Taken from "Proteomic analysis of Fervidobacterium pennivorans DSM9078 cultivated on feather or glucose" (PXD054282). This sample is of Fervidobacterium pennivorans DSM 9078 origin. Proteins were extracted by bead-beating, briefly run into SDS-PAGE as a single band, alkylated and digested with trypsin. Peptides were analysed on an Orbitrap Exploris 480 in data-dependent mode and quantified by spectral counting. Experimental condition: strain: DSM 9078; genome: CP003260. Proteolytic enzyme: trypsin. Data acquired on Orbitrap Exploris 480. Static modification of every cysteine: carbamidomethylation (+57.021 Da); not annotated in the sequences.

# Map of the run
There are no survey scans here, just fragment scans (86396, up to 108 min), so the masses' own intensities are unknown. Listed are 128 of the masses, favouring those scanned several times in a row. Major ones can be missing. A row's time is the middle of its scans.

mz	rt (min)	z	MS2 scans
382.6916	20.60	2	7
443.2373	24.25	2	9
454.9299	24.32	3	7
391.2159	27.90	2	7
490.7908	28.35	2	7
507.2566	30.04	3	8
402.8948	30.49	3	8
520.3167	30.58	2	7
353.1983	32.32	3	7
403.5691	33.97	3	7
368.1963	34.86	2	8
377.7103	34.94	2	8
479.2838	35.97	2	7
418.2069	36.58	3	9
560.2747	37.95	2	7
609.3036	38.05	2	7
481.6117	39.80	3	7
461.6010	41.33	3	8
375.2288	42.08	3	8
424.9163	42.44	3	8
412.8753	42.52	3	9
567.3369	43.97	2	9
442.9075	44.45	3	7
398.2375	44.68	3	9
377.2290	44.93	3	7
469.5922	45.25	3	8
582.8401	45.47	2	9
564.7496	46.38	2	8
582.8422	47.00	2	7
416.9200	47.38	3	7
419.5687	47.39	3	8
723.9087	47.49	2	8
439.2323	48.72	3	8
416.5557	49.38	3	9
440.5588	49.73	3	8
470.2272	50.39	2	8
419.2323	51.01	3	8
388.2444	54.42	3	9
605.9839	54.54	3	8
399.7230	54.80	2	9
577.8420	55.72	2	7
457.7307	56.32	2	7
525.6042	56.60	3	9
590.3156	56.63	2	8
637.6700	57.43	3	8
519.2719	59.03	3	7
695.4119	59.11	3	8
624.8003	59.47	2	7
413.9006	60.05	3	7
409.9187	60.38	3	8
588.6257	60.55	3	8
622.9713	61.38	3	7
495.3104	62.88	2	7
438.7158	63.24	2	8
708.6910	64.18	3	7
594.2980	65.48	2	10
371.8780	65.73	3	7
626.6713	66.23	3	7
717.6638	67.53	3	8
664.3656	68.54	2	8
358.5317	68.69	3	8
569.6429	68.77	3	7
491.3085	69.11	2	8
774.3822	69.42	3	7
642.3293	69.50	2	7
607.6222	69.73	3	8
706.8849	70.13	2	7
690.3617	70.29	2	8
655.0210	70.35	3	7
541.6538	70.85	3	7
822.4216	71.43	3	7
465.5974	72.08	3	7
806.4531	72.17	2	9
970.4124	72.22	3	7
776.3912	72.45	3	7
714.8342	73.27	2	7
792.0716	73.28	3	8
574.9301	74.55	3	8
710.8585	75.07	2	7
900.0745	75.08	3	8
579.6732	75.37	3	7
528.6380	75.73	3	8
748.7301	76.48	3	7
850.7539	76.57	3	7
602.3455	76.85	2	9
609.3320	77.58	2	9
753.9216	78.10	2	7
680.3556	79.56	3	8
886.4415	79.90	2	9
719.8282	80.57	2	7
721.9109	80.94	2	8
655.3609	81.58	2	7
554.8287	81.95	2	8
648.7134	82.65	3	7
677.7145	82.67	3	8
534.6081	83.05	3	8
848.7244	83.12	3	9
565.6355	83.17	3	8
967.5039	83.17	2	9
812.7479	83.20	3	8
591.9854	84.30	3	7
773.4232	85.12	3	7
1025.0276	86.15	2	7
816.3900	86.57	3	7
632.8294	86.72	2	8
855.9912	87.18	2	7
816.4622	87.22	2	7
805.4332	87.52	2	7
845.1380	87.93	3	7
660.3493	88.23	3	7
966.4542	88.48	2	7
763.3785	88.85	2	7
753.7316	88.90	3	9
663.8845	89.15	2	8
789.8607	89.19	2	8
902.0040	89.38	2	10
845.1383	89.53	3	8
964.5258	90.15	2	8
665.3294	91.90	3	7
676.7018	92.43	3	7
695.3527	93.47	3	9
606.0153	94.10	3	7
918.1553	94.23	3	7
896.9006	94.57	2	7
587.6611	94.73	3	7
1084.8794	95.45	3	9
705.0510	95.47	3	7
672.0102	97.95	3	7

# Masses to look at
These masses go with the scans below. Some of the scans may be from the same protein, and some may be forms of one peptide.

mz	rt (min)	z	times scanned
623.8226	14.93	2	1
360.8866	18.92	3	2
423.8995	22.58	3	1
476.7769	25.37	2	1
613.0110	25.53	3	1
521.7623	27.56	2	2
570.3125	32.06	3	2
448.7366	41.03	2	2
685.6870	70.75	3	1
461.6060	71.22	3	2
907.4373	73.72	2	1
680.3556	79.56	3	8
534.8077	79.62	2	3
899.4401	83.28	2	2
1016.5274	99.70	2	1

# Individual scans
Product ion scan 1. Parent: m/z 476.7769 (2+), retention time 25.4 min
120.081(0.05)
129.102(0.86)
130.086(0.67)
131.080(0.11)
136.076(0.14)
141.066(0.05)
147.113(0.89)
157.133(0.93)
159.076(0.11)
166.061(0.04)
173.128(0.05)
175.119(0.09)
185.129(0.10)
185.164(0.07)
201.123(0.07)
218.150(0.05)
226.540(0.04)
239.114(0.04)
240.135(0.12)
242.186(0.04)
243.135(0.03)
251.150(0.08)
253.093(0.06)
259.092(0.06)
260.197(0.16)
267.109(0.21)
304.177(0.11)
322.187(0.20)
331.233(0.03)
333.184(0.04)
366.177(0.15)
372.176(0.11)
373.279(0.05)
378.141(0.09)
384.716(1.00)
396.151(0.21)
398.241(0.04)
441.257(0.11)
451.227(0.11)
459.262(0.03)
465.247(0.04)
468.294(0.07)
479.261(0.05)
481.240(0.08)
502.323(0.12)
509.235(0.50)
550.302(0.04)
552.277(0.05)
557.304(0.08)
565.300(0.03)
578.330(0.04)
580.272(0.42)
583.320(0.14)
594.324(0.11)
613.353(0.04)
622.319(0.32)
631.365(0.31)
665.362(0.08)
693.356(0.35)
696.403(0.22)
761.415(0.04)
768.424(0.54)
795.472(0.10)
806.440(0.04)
Peak annotations: 147.113: y1 | 260.197: y2 | 373.279: y3 | 502.323: y4 | 631.365: y5 | 768.424: y6 | 384.716: y6²⁺ | 441.257: y7²⁺ | 185.129: b2 | 322.187: b3 | 451.227: b4 | 580.272: b5 | 693.356: b6 | 806.440: b7 | 129.102: y1-H2O | 130.086: y1-NH3 | 242.186: y2-H2O | 613.353: y5-H2O | 304.177: b3-H2O | 157.133: a2 | 552.277: a5 | 665.362: a6 | 239.114: int(HE-CO) | 243.135: int(EL) | 251.150: int(IH) | 259.092: int(EE) | 267.109: int(HE) | 372.176: int(EEL) | 378.141: int(HEE-H2O) | 396.151: int(HEE) | 509.235: int(IHEE)
Likeliest peptide: AIHEELIK
Estimated confidence: 99%
Could also be: none close
Protein: EDD domain protein, DegV family (Ferpe_0426, H9UAM3)

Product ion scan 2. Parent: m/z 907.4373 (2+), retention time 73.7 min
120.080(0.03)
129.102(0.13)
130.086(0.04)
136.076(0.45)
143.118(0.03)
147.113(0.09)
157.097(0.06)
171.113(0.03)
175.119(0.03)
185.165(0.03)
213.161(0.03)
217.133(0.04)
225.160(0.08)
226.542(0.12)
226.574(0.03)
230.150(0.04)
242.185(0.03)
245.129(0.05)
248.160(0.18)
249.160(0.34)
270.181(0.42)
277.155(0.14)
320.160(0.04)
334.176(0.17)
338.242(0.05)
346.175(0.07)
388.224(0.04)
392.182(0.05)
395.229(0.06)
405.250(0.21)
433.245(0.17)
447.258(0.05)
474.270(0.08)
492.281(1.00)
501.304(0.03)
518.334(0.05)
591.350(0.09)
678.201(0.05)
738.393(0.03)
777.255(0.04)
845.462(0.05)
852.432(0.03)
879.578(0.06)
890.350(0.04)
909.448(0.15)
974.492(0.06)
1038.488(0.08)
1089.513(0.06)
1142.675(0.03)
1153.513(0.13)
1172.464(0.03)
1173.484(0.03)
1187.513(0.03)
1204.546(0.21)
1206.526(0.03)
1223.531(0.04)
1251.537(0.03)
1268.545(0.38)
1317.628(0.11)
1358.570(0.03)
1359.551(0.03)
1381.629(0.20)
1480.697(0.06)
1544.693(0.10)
Peak annotations: 147.113: y1 | 248.160: y2 | 395.229: y3 | 492.281: y4 | 591.350: y5 | 852.432: y7 | 909.448: y8 | 1038.488: y9 | 1153.513: y10 | 1268.545: y11 | 1381.629: y12 | 1544.693: y13 | 157.097: b2 | 270.181: b3 | 433.245: b4 | 1223.531: b11 | 130.086: y1-NH3 | 230.150: y2-H2O | 474.270: y4-H2O | 974.492: y9-CH4SO | 1204.546: y11-CH4SO | 1317.628: y12-CH4SO | 1480.697: y13-CH4SO | 129.102: a2 | 242.185: a3 | 405.250: a4 | 143.118: int(GI-CO) | 171.113: int(GI) | 217.133: int(PF-CO) | 245.129: int(PF) | 249.160: int(IY-CO) | 277.155: int(IY) | 334.176: int(GIY) | 346.175: int(PFT) | 392.182: int(YID) | 447.258: int(GIYI) | 120.080: Imm-F | 136.076: Imm-Y
Likeliest peptide: VGIYIDDEGNM[Oxidation]VPFTK
Estimated confidence: 99%
Could also be: none close
Protein: EDD domain protein, DegV family (Ferpe_0426, H9UAM3)

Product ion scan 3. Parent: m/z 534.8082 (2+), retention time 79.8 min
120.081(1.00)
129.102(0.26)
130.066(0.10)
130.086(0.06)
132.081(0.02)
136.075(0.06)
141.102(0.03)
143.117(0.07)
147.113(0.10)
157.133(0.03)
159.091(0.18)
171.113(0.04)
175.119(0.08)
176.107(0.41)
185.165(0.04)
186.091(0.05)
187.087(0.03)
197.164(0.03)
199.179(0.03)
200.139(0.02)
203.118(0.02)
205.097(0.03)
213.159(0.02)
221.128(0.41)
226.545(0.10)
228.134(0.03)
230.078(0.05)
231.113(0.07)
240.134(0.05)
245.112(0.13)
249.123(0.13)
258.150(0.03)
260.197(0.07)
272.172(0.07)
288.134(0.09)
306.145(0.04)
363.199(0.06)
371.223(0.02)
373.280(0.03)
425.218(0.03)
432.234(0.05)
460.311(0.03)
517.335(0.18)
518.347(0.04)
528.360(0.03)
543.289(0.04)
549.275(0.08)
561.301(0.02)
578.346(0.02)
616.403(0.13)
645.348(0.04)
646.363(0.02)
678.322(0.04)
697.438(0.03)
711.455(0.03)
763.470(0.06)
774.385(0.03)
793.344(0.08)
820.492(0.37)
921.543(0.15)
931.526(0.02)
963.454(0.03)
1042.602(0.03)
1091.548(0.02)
Peak annotations: 147.113: y1 | 260.197: y2 | 373.280: y3 | 460.311: y4 | 517.335: y5 | 616.403: y6 | 763.470: y7 | 820.492: y8 | 921.543: y9 | 249.123: b2 | 306.145: b3 | 129.102: y1-H2O | 130.086: y1-NH3 | 231.113: b2-H2O | 288.134: b3-H2O | 678.322: b7-H2O | 221.128: a2 | 205.097: int(GF) | 120.081: Imm-F
Likeliest peptide: FTGFVGSLLK
Estimated confidence: 99%
Could also be: none close
Protein: EDD domain protein, DegV family (Ferpe_0426, H9UAM3)
Looks chimeric with: KVIIWGIDEWSTR (3+), giving 175.119: y1 | 363.199: y3 | 549.275: y4 | 697.438: b6 | 793.344: y6 | 963.454: y8

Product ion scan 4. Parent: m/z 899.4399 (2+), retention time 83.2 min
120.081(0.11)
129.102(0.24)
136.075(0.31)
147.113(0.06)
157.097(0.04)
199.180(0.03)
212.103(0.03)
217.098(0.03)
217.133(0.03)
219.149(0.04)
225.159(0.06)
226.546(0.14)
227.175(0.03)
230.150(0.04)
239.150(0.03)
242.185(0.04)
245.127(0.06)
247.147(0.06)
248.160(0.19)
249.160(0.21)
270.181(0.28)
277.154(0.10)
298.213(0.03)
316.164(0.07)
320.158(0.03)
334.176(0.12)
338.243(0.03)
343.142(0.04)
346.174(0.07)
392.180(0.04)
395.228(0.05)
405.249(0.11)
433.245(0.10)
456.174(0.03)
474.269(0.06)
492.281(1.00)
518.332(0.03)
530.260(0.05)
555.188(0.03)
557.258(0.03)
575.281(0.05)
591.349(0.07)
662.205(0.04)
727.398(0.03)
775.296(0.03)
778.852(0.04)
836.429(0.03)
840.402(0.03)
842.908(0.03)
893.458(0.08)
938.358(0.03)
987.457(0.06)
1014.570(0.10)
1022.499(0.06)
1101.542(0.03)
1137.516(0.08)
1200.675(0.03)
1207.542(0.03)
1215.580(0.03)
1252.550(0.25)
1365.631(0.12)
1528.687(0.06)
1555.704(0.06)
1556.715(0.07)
Against scan 2, this peptide measures about 15.99 Da lighter. Recurring here: that scan's b2, b3, b4, y1, y2, y3, y4 and y5. Shifted by that mass: scan 2's b11 to 1207.542, y7 to 836.429, y8 to 893.458, y9 to 1022.499, y10 to 1137.516.
Peak annotations: 147.113: y1 | 248.160: y2 | 395.228: y3 | 492.281: y4 | 591.349: y5 | 836.429: y7 | 893.458: y8 | 1022.499: y9 | 1137.516: y10 | 1252.550: y11 | 1365.631: y12 | 1528.687: y13 | 157.097: b2 | 270.181: b3 | 433.245: b4 | 1207.542: b11 | 230.150: y2-H2O | 474.269: y4-H2O | 129.102: a2 | 242.185: a3 | 405.249: a4 | 217.133: int(PF-CO) | 245.127: int(PF) | 249.160: int(IY-CO) | 277.154: int(IY) | 334.176: int(GIY) | 346.174: int(PFT) | 392.180: int(YID) | 120.081: Imm-F | 136.075: Imm-Y
Likeliest peptide: VGIYIDDEGNMVPFTK
Estimated confidence: 99%
Could also be: none close
Protein: EDD domain protein, DegV family (Ferpe_0426, H9UAM3)

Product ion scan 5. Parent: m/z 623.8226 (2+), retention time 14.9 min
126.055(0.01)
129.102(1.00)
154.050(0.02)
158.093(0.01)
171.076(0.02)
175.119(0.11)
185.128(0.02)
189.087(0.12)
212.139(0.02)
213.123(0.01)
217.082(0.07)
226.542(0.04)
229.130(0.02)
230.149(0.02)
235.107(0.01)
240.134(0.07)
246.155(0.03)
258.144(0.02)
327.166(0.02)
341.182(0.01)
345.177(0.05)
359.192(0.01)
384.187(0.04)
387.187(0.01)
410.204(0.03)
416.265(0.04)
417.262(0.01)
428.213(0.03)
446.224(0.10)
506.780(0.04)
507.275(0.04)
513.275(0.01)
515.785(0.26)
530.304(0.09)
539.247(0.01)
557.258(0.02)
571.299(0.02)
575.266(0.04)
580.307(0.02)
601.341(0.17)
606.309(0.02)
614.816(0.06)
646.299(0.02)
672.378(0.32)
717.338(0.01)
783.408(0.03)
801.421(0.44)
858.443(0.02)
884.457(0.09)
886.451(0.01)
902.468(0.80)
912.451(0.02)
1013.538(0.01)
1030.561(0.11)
Peak annotations: 175.119: y1 | 246.155: y2 | 416.265: y4 | 530.304: y5 | 601.341: y6 | 672.378: y7 | 801.421: y8 | 902.468: y9 | 1030.561: y10 | 515.785: y10²⁺ | 580.307: y11²⁺ | 217.082: b2 | 345.177: b3 | 446.224: b4 | 575.266: b5 | 646.299: b6 | 717.338: b7 | 158.093: y1-NH3 | 229.130: y2-NH3 | 513.275: y5-NH3 | 783.408: y8-H2O | 884.457: y9-H2O | 1013.538: y10-NH3 | 506.780: y10-H2O²⁺ | 507.275: y10-NH3²⁺ | 571.299: y11-H2O²⁺ | 327.166: b3-H2O | 428.213: b4-H2O | 557.258: b5-H2O | 189.087: a2 | 614.816: precursor-H2O²⁺ | 185.128: int(IA) | 212.139: int(KT-H2O) | 230.149: int(KT) | 240.134: int(EK-H2O) | 258.144: int(EK) | 341.182: int(EKT-H2O) | 359.192: int(EKT)
Likeliest peptide: SEKTEAANGIAR
Estimated confidence: 99%
Could also be: none close
Protein: Amino acid/amide ABC transporter substrate-binding protein, HAAT family (Ferpe_1498, H9UDH4)

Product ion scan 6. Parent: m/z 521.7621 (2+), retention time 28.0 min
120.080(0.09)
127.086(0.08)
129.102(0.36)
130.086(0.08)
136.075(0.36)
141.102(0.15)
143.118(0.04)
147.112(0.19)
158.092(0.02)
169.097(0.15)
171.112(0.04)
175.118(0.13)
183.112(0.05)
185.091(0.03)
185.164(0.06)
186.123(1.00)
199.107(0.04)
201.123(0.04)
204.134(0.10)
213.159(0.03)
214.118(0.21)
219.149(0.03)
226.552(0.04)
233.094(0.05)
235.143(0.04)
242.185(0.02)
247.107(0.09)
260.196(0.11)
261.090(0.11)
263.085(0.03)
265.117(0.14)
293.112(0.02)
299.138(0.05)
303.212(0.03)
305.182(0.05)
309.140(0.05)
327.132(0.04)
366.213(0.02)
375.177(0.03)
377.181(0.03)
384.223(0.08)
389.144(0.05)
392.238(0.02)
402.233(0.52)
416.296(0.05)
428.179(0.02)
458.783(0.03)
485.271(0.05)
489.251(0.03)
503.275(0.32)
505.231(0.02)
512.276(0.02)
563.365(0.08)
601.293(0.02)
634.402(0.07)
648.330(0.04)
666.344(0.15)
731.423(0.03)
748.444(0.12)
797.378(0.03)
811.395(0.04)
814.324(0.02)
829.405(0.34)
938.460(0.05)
Peak annotations: 147.112: y1 | 204.134: y2 | 305.182: y3 | 402.233: y4 | 503.275: y5 | 666.344: y6 | 829.405: y7 | 214.118: b2 | 377.181: b3 | 129.102: y1-H2O | 130.086: y1-NH3 | 384.223: y4-H2O | 485.271: y5-H2O | 648.330: y6-H2O | 811.395: y7-H2O | 186.123: a2 | 171.112: int(TP-CO) | 199.107: int(TP) | 247.107: int(YT-H2O) | 265.117: int(YT) | 299.138: int(YY-CO) | 327.132: int(YY) | 428.179: int(YYT) | 136.075: Imm-Y
Likeliest peptide: NVYYTPTGK
Estimated confidence: 99%
Could also be: none close
Protein: EDD domain protein, DegV family (Ferpe_0426, H9UAM3)

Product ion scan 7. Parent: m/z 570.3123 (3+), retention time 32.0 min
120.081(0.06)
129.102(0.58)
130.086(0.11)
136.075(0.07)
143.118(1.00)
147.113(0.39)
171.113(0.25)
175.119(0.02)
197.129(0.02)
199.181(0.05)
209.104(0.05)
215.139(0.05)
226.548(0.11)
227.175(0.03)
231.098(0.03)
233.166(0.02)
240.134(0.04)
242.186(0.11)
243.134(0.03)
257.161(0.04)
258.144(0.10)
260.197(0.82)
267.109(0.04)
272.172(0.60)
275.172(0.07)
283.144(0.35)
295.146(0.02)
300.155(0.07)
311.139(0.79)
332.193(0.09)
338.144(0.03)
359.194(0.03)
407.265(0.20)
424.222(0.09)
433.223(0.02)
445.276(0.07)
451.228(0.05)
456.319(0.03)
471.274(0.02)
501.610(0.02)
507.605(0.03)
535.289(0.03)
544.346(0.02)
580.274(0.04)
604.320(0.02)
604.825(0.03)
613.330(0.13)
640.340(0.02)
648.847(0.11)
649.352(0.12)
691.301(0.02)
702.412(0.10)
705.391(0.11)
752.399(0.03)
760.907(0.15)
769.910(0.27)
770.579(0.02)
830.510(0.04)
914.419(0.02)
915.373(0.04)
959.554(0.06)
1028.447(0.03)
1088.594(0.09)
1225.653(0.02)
Peak annotations: 147.113: y1 | 275.172: y2 | 332.193: y3 | 445.276: y4 | 544.346: y5 | 702.412: y7 | 830.510: y8 | 959.554: y9 | 1088.594: y10 | 1225.653: y11 | 613.330: y11²⁺ | 648.847: y12²⁺ | 705.391: y13²⁺ | 769.910: y14²⁺ | 171.113: b2 | 300.155: b3 | 129.102: y1-H2O | 130.086: y1-NH3 | 257.161: y2-H2O | 258.144: y2-NH3 | 471.274: y9-H2O²⁺ | 604.320: y11-H2O²⁺ | 640.340: y12-NH3²⁺ | 760.907: y14-H2O²⁺ | 143.118: a2 | 209.104: int(AH) | 215.139: int(IE-CO) | 243.134: int(IE) | 267.109: int(HE) | 338.144: int(AHE) | 451.228: int(ELAH) | 604.825: y11-H2O²⁺+i | 649.352: y12²⁺+i
Likeliest peptide: GIELAHEEKGTVLGQK
Estimated confidence: 99%
Could also be: none close
Protein: Amino acid/amide ABC transporter substrate-binding protein, HAAT family (Ferpe_1498, H9UDH4)

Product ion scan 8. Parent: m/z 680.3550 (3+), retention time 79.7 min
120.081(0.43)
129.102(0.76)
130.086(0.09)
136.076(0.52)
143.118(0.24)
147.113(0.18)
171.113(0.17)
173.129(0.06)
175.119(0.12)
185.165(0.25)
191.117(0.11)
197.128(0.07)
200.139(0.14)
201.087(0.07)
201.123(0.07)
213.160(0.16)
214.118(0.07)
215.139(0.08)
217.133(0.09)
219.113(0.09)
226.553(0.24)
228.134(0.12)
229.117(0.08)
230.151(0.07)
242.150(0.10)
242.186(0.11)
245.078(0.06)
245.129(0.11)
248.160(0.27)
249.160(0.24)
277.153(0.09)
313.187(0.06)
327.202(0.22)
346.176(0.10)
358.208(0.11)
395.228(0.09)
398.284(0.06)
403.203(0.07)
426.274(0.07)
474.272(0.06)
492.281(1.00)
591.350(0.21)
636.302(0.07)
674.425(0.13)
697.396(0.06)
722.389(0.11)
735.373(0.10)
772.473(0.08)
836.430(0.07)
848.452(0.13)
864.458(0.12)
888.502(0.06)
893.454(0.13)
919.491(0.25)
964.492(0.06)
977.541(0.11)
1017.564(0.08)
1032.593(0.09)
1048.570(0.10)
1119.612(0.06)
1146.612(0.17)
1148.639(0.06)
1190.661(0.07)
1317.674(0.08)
Against scan 4, the neutral mass is about 241.18 Da heavier. The peaks in common include that scan's y1, y2, y3, y4, y5, y7 and y8. Moved by the same mass: that scan's b4 to 674.425 (b6 here).
Peak annotations: 147.113: y1 | 248.160: y2 | 395.228: y3 | 492.281: y4 | 591.350: y5 | 722.389: y6 | 836.430: y7 | 893.454: y8 | 242.186: b2 | 674.425: b6 | 1017.564: b9 | 1146.612: b10 | 1317.674: b12 | 129.102: y1-H2O | 130.086: y1-NH3 | 230.151: y2-H2O | 474.272: y4-H2O | 143.118: int(GI-CO) | 171.113: int(GI) | 197.128: int(VP) | 201.123: int(ID-CO) | 217.133: int(PF-CO) | 229.117: int(ID) | 245.078: int(DE) | 245.129: int(PF) | 249.160: int(IY-CO) | 277.153: int(IY) | 346.176: int(PFT) | 120.081: Imm-F | 136.076: Imm-Y
Likeliest peptide: IKVGIYIDDEGNMVPFTK
Estimated confidence: 99%
Could also be: none close
Protein: EDD domain protein, DegV family (Ferpe_0426, H9UAM3)
Looks chimeric with: LVNIALVQEMTK (2+), giving 213.160: b2 | 327.202: b3 | 636.302: y5 | 735.373: y6 | 848.452: y7 | 919.491: y8

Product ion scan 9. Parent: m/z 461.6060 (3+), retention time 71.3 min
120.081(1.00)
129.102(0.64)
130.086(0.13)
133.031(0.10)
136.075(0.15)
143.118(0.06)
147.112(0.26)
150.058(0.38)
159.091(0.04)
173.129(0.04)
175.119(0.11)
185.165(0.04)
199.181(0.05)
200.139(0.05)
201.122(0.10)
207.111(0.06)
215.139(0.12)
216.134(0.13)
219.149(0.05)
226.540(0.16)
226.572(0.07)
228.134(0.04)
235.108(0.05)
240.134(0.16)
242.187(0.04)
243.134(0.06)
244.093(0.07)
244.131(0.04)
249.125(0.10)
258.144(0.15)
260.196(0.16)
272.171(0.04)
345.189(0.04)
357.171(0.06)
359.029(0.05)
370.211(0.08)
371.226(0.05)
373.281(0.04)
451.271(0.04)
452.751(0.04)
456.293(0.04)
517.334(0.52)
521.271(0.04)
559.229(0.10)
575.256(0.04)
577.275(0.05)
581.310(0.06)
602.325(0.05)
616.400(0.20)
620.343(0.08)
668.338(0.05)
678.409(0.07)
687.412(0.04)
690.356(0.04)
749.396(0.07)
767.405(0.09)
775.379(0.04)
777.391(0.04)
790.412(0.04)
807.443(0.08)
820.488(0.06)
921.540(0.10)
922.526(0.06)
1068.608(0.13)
Relative to scan 3, the neutral mass is about 314.19 Da heavier. Shared peaks include that scan's y1, y2, y3, y5, y6, y8 and y9. Shifted by that mass: that scan's b3 to 620.343 (b6 here).
Peak annotations: 147.112: y1 | 260.196: y2 | 373.281: y3 | 517.334: y5 | 616.400: y6 | 820.488: y8 | 921.540: y9 | 1068.608: y10 | 620.343: b6 | 767.405: b7 | 129.102: y1-H2O | 130.086: y1-NH3 | 242.187: y2-H2O | 602.325: b6-H2O | 749.396: b7-H2O | 173.129: int(SL-CO) | 201.122: int(SL) | 216.134: int(SK) | 240.134: int(GSL-H2O) | 244.131: int(VGS) | 249.125: int(FT) | 258.144: int(GSL) | 371.226: int(GSLL) | 120.081: Imm-F
Likeliest peptide: VSKFTGFVGSLLK
Estimated confidence: 99%
Could also be: none close
Protein: EDD domain protein, DegV family (Ferpe_0426, H9UAM3)

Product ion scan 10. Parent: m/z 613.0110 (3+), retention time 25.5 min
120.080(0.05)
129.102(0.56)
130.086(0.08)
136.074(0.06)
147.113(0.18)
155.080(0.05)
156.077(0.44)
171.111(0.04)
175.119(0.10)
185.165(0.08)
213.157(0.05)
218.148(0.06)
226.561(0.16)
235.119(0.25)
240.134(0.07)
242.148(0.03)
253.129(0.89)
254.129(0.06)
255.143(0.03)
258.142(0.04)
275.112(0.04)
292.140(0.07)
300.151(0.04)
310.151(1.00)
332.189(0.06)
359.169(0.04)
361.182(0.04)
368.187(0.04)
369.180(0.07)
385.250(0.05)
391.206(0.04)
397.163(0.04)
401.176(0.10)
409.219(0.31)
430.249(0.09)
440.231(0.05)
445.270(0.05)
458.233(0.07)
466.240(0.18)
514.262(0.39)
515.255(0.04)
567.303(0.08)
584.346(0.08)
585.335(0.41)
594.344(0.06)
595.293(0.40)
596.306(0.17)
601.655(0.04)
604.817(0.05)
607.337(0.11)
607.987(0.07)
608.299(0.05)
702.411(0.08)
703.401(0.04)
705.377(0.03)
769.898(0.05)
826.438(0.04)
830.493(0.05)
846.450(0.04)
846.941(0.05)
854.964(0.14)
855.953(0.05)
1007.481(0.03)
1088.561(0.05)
Compared with scan 7, the neutral mass is about 128.10 Da heavier. Recurring here: scan 7's y1, y3, y4, y7, y8, y13²⁺ and y14²⁺.
Peak annotations: 147.113: y1 | 332.189: y3 | 445.270: y4 | 702.411: y7 | 830.493: y8 | 1088.561: y10 | 705.377: y13²⁺ | 769.898: y14²⁺ | 826.438: y15²⁺ | 854.964: y16²⁺ | 129.102: y1-H2O | 130.086: y1-NH3 | 258.142: y2-NH3 | 604.817: y11-NH3²⁺ | 846.450: y16-NH3²⁺ | 594.344: b6-H2O | 607.337: precursor-NH3³⁺
Likeliest peptide: KGIELAHEEKGTVLGQK
Estimated confidence: 90%
Could also be: none close
Protein: Amino acid/amide ABC transporter substrate-binding protein, HAAT family (Ferpe_1498, H9UDH4)

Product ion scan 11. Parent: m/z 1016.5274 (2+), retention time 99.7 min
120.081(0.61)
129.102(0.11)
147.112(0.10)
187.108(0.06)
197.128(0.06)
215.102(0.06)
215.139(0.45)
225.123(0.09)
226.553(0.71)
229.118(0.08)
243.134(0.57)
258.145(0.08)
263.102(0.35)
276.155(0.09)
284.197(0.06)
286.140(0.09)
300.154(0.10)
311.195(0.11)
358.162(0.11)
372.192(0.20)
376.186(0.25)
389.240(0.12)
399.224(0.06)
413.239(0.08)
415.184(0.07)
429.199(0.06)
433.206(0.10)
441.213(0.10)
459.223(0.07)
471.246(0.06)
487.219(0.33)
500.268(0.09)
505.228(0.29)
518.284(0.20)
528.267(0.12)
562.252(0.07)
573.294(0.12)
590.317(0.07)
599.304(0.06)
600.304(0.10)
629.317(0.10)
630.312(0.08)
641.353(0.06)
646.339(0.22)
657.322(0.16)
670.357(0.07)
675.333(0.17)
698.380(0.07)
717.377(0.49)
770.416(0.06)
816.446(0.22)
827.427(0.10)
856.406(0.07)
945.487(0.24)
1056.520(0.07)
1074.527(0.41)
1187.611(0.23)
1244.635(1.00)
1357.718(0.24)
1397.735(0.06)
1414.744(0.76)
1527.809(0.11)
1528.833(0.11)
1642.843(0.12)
Peak annotations: 147.112: y1 | 276.155: y2 | 389.240: y3 | 518.284: y4 | 646.339: y5 | 717.377: y6 | 816.446: y7 | 945.487: y8 | 1074.527: y9 | 1187.611: y10 | 1244.635: y11 | 1357.718: y12 | 1414.744: y13 | 1527.809: y14 | 1642.843: y15 | 243.134: b2 | 505.228: b4 | 675.333: b6 | 129.102: y1-H2O | 258.145: y2-H2O | 500.268: y4-H2O | 629.317: y5-NH3 | 1056.520: y9-H2O | 670.357: y12-H2O²⁺ | 225.123: b2-H2O | 372.192: b3-H2O | 487.219: b4-H2O | 600.304: b5-H2O | 657.322: b6-H2O | 827.427: b8-H2O | 215.139: a2 | 229.118: int(DL) | 263.102: int(FD) | 284.197: int(LGL) | 286.140: int(DLG) | 300.154: int(GLE) | 358.162: int(EEV) | 376.186: int(LFD) | 399.224: int(DLGL) | 413.239: int(LGLE) | 429.199: int(GLEE) | 433.206: int(FDLG) | 471.246: int(LEEV) | 120.081: Imm-F
Likeliest peptide: ELFDLGLGLEEVAQELEK
Estimated confidence: 99%
Could also be: none close
Protein: EDD domain protein, DegV family (Ferpe_0426, H9UAM3)

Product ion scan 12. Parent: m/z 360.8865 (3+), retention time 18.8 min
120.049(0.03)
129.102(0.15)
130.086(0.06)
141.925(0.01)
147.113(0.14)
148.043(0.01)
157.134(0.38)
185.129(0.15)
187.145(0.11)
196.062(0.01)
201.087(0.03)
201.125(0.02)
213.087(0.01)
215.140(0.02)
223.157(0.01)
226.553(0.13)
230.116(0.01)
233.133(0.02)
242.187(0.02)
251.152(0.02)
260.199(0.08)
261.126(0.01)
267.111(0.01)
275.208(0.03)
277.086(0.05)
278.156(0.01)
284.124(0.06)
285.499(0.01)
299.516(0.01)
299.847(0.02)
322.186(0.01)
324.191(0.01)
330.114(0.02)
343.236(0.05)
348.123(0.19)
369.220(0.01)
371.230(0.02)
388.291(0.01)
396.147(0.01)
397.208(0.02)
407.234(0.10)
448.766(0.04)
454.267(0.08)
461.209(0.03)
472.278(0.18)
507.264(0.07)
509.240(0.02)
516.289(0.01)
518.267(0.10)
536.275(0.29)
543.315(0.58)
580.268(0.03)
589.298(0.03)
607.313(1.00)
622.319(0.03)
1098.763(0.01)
Compared with scan 1, this peptide measures about 128.10 Da heavier. Recurring here: that scan's b2, b3, b5 and y1. Shifted by that mass, divided by the ion's charge: scan 1's y2 to 388.291 (y3 here), y6²⁺ to 448.766 (y7²⁺ here).
Peak annotations: 147.113: y1 | 275.208: y2 | 388.291: y3 | 448.766: y7²⁺ | 185.129: b2 | 322.186: b3 | 580.268: b5 | 129.102: y1-H2O | 130.086: y1-NH3 | 371.230: y6-H2O²⁺ | 157.134: a2
Likeliest peptide: AIHEELIKK
Estimated confidence: 95%
Could also be: none close
Protein: EDD domain protein, DegV family (Ferpe_0426, H9UAM3)

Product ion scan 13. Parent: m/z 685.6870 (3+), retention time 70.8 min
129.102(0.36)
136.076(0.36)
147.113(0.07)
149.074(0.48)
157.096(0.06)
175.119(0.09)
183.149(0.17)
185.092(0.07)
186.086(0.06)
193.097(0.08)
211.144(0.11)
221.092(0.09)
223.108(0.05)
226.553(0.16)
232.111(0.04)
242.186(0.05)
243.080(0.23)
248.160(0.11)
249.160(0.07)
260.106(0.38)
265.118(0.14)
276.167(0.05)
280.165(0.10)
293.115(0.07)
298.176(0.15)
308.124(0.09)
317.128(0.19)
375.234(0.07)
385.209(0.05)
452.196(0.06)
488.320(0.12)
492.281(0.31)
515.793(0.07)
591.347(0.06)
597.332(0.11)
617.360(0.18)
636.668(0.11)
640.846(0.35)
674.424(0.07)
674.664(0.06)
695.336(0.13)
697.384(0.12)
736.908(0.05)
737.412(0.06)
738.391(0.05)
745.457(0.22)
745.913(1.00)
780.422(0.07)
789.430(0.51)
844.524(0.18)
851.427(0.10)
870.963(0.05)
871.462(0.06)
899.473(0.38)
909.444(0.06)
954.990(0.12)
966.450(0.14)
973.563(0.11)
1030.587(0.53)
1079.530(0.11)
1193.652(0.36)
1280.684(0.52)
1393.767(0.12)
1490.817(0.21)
Relative to scan 8, the neutral mass is about 16.00 Da heavier. Shared peaks include scan 8's b2, b6, y1, y2, y4 and y5. Shifted by that mass: scan 8's y6 to 738.391, y8 to 909.444.
Peak annotations: 147.113: y1 | 248.160: y2 | 492.281: y4 | 591.347: y5 | 738.391: y6 | 909.444: y8 | 242.186: b2 | 674.424: b6 | 129.102: y1-H2O | 136.076: Imm-Y
Likeliest peptide: IKVGIYIDDEGNM[Oxidation]VPFTK
Estimated confidence: 90%
Could also be: none close
Protein: EDD domain protein, DegV family (Ferpe_0426, H9UAM3)
Looks chimeric with: MQGYSPLSYGEVKEIVTR (3+), giving 175.119: y1 | 260.106: b2 | 276.167: y2 | 317.128: b3 | 375.234: y3 | 488.320: y4 | 617.360: y5 | 745.457: y6 | 844.524: y7 | 973.563: y8 | 1030.587: y9 | 1193.652: y10 | 1280.684: y11 | 1393.767: y12 | 1490.817: y13

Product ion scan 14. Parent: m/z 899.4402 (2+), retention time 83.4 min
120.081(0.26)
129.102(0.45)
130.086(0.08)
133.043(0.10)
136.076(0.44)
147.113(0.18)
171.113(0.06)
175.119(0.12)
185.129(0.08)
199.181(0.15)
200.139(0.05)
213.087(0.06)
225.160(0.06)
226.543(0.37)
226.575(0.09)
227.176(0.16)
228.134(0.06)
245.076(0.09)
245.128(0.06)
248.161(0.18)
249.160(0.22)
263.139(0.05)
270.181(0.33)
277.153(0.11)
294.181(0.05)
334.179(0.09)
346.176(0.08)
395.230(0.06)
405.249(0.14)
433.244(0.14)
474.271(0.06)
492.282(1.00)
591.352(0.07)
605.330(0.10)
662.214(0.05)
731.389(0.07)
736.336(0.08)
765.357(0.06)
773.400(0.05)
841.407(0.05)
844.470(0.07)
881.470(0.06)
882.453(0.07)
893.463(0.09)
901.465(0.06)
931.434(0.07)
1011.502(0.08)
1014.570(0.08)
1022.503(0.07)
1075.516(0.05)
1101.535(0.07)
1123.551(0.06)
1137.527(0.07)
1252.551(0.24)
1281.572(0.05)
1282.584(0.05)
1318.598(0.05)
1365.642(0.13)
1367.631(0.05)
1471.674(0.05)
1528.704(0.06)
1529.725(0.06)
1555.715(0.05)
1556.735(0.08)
Same precursor as scan 4 and at about the same time. Recurring here: that scan's y4, y5, y8, y9, y10, y11, y12 and y13.
Peak annotations: 147.113: y1 | 248.161: y2 | 395.230: y3 | 492.282: y4 | 591.352: y5 | 893.463: y8 | 1022.503: y9 | 1137.527: y10 | 1252.551: y11 | 1365.642: y12 | 1528.704: y13 | 270.181: b3 | 433.244: b4 | 130.086: y1-NH3 | 474.271: y4-H2O | 841.407: y15-NH3²⁺ | 129.102: a2 | 405.249: a4 | 171.113: int(GI) | 245.076: int(DE) | 245.128: int(PF) | 249.160: int(IY-CO) | 277.153: int(IY) | 334.179: int(GIY) | 346.176: int(PFT) | 120.081: Imm-F | 136.076: Imm-Y
Likeliest peptide: VGIYIDDEGNMVPFTK
Estimated confidence: 99%
Could also be: none close
Protein: EDD domain protein, DegV family (Ferpe_0426, H9UAM3)

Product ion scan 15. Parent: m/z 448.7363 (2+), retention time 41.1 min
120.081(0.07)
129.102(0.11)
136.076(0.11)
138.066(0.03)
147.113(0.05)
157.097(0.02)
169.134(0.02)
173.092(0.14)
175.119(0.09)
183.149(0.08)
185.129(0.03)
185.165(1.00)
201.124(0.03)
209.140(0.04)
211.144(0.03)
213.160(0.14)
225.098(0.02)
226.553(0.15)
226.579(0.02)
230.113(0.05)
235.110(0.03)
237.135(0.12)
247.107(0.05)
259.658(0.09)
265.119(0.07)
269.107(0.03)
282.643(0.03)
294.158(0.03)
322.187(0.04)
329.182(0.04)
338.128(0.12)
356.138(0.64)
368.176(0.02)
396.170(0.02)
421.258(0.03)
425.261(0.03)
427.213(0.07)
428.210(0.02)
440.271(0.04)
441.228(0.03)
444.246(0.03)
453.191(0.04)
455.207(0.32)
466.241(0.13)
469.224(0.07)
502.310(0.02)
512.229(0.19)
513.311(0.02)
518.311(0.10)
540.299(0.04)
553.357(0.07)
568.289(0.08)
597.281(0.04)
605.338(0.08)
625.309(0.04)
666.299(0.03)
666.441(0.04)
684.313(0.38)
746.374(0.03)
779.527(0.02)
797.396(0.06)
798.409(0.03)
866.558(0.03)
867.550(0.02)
Peak annotations: 173.092: y2 | 230.113: y3 | 329.182: y4 | 466.241: y5 | 597.281: y6 | 684.313: y7 | 797.396: y8 | 213.160: b2 | 568.289: b5 | 666.299: y7-H2O | 185.165: a2 | 540.299: a5 | 294.158: int(HVG) | 338.128: int(SMH-H2O) | 356.138: int(SMH) | 368.176: int(MHV) | 455.207: int(SMHV) | 469.224: int(ISMH)
Likeliest peptide: VISMHVGPG
Estimated confidence: 99%
Could also be: none close
Protein: EDD domain protein, DegV family (Ferpe_0426, H9UAM3)

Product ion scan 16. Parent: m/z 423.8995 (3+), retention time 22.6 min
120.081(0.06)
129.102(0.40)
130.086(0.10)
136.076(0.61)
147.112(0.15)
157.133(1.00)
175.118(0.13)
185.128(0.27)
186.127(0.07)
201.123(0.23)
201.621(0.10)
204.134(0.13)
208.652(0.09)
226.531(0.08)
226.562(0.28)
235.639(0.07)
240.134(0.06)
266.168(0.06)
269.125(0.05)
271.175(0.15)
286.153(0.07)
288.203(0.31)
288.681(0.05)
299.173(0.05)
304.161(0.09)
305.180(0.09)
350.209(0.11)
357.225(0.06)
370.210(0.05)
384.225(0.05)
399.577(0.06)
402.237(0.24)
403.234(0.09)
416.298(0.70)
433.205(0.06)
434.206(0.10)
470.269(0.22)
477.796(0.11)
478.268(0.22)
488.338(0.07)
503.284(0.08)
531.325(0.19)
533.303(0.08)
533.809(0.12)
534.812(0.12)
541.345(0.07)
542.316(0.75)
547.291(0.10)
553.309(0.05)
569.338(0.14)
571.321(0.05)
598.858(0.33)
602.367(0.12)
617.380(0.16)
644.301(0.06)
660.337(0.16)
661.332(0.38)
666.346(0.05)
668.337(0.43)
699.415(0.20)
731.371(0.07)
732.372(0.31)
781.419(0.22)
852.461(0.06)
Relative to scan 6, this peptide measures about 227.17 Da heavier. Shared peaks include scan 6's y1, y2, y3, y4, y5 and y6.
Peak annotations: 147.112: y1 | 204.134: y2 | 305.180: y3 | 402.237: y4 | 201.621: y4²⁺ | 503.284: y5 | 666.346: y6 | 129.102: y1-H2O | 130.086: y1-NH3 | 384.225: y4-H2O | 136.076: Imm-Y
Likeliest peptide: VKNVYYTPTGK
Estimated confidence: 90%
Could also be: none close
Protein: EDD domain protein, DegV family (Ferpe_0426, H9UAM3)

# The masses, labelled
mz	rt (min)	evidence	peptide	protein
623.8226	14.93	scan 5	SEKTEAANGIAR	Amino acid/amide ABC transporter substrate-binding protein, HAAT family (H9UDH4)
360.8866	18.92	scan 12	AIHEELIKK	EDD domain protein, DegV family (H9UAM3)
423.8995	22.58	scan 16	VKNVYYTPTGK	EDD domain protein, DegV family (H9UAM3)
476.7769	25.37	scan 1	AIHEELIK	EDD domain protein, DegV family (H9UAM3)
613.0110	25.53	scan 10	KGIELAHEEKGTVLGQK	Amino acid/amide ABC transporter substrate-binding protein, HAAT family (H9UDH4)
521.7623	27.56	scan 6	NVYYTPTGK	EDD domain protein, DegV family (H9UAM3)
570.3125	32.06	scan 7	GIELAHEEKGTVLGQK	Amino acid/amide ABC transporter substrate-binding protein, HAAT family (H9UDH4)
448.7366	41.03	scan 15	VISMHVGPG	EDD domain protein, DegV family (H9UAM3)
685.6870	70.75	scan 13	IKVGIYIDDEGNM[Oxidation]VPFTK	EDD domain protein, DegV family (H9UAM3)
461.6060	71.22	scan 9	VSKFTGFVGSLLK	EDD domain protein, DegV family (H9UAM3)
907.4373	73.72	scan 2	VGIYIDDEGNM[Oxidation]VPFTK	EDD domain protein, DegV family (H9UAM3)
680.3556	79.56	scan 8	IKVGIYIDDEGNMVPFTK	EDD domain protein, DegV family (H9UAM3)
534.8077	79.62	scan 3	FTGFVGSLLK	EDD domain protein, DegV family (H9UAM3)
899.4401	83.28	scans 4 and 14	VGIYIDDEGNMVPFTK	EDD domain protein, DegV family (H9UAM3)
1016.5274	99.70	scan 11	ELFDLGLGLEEVAQELEK	EDD domain protein, DegV family (H9UAM3)

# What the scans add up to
- Scans 1, 2, 3, 4, 6, 8, 9, 11, 12, 13, 14, 15 and 16: 10 peptides of EDD domain protein, DegV family (Ferpe_0426, H9UAM3). These scans cover residues 139-156, 181-211, 217-225 and 263-282 of its 291 residues.
- Scans 5, 7 and 10: 3 peptides of Amino acid/amide ABC transporter substrate-binding protein, HAAT family (Ferpe_1498, H9UDH4). These scans cover residues 44-60 and 70-81 of its 373 residues.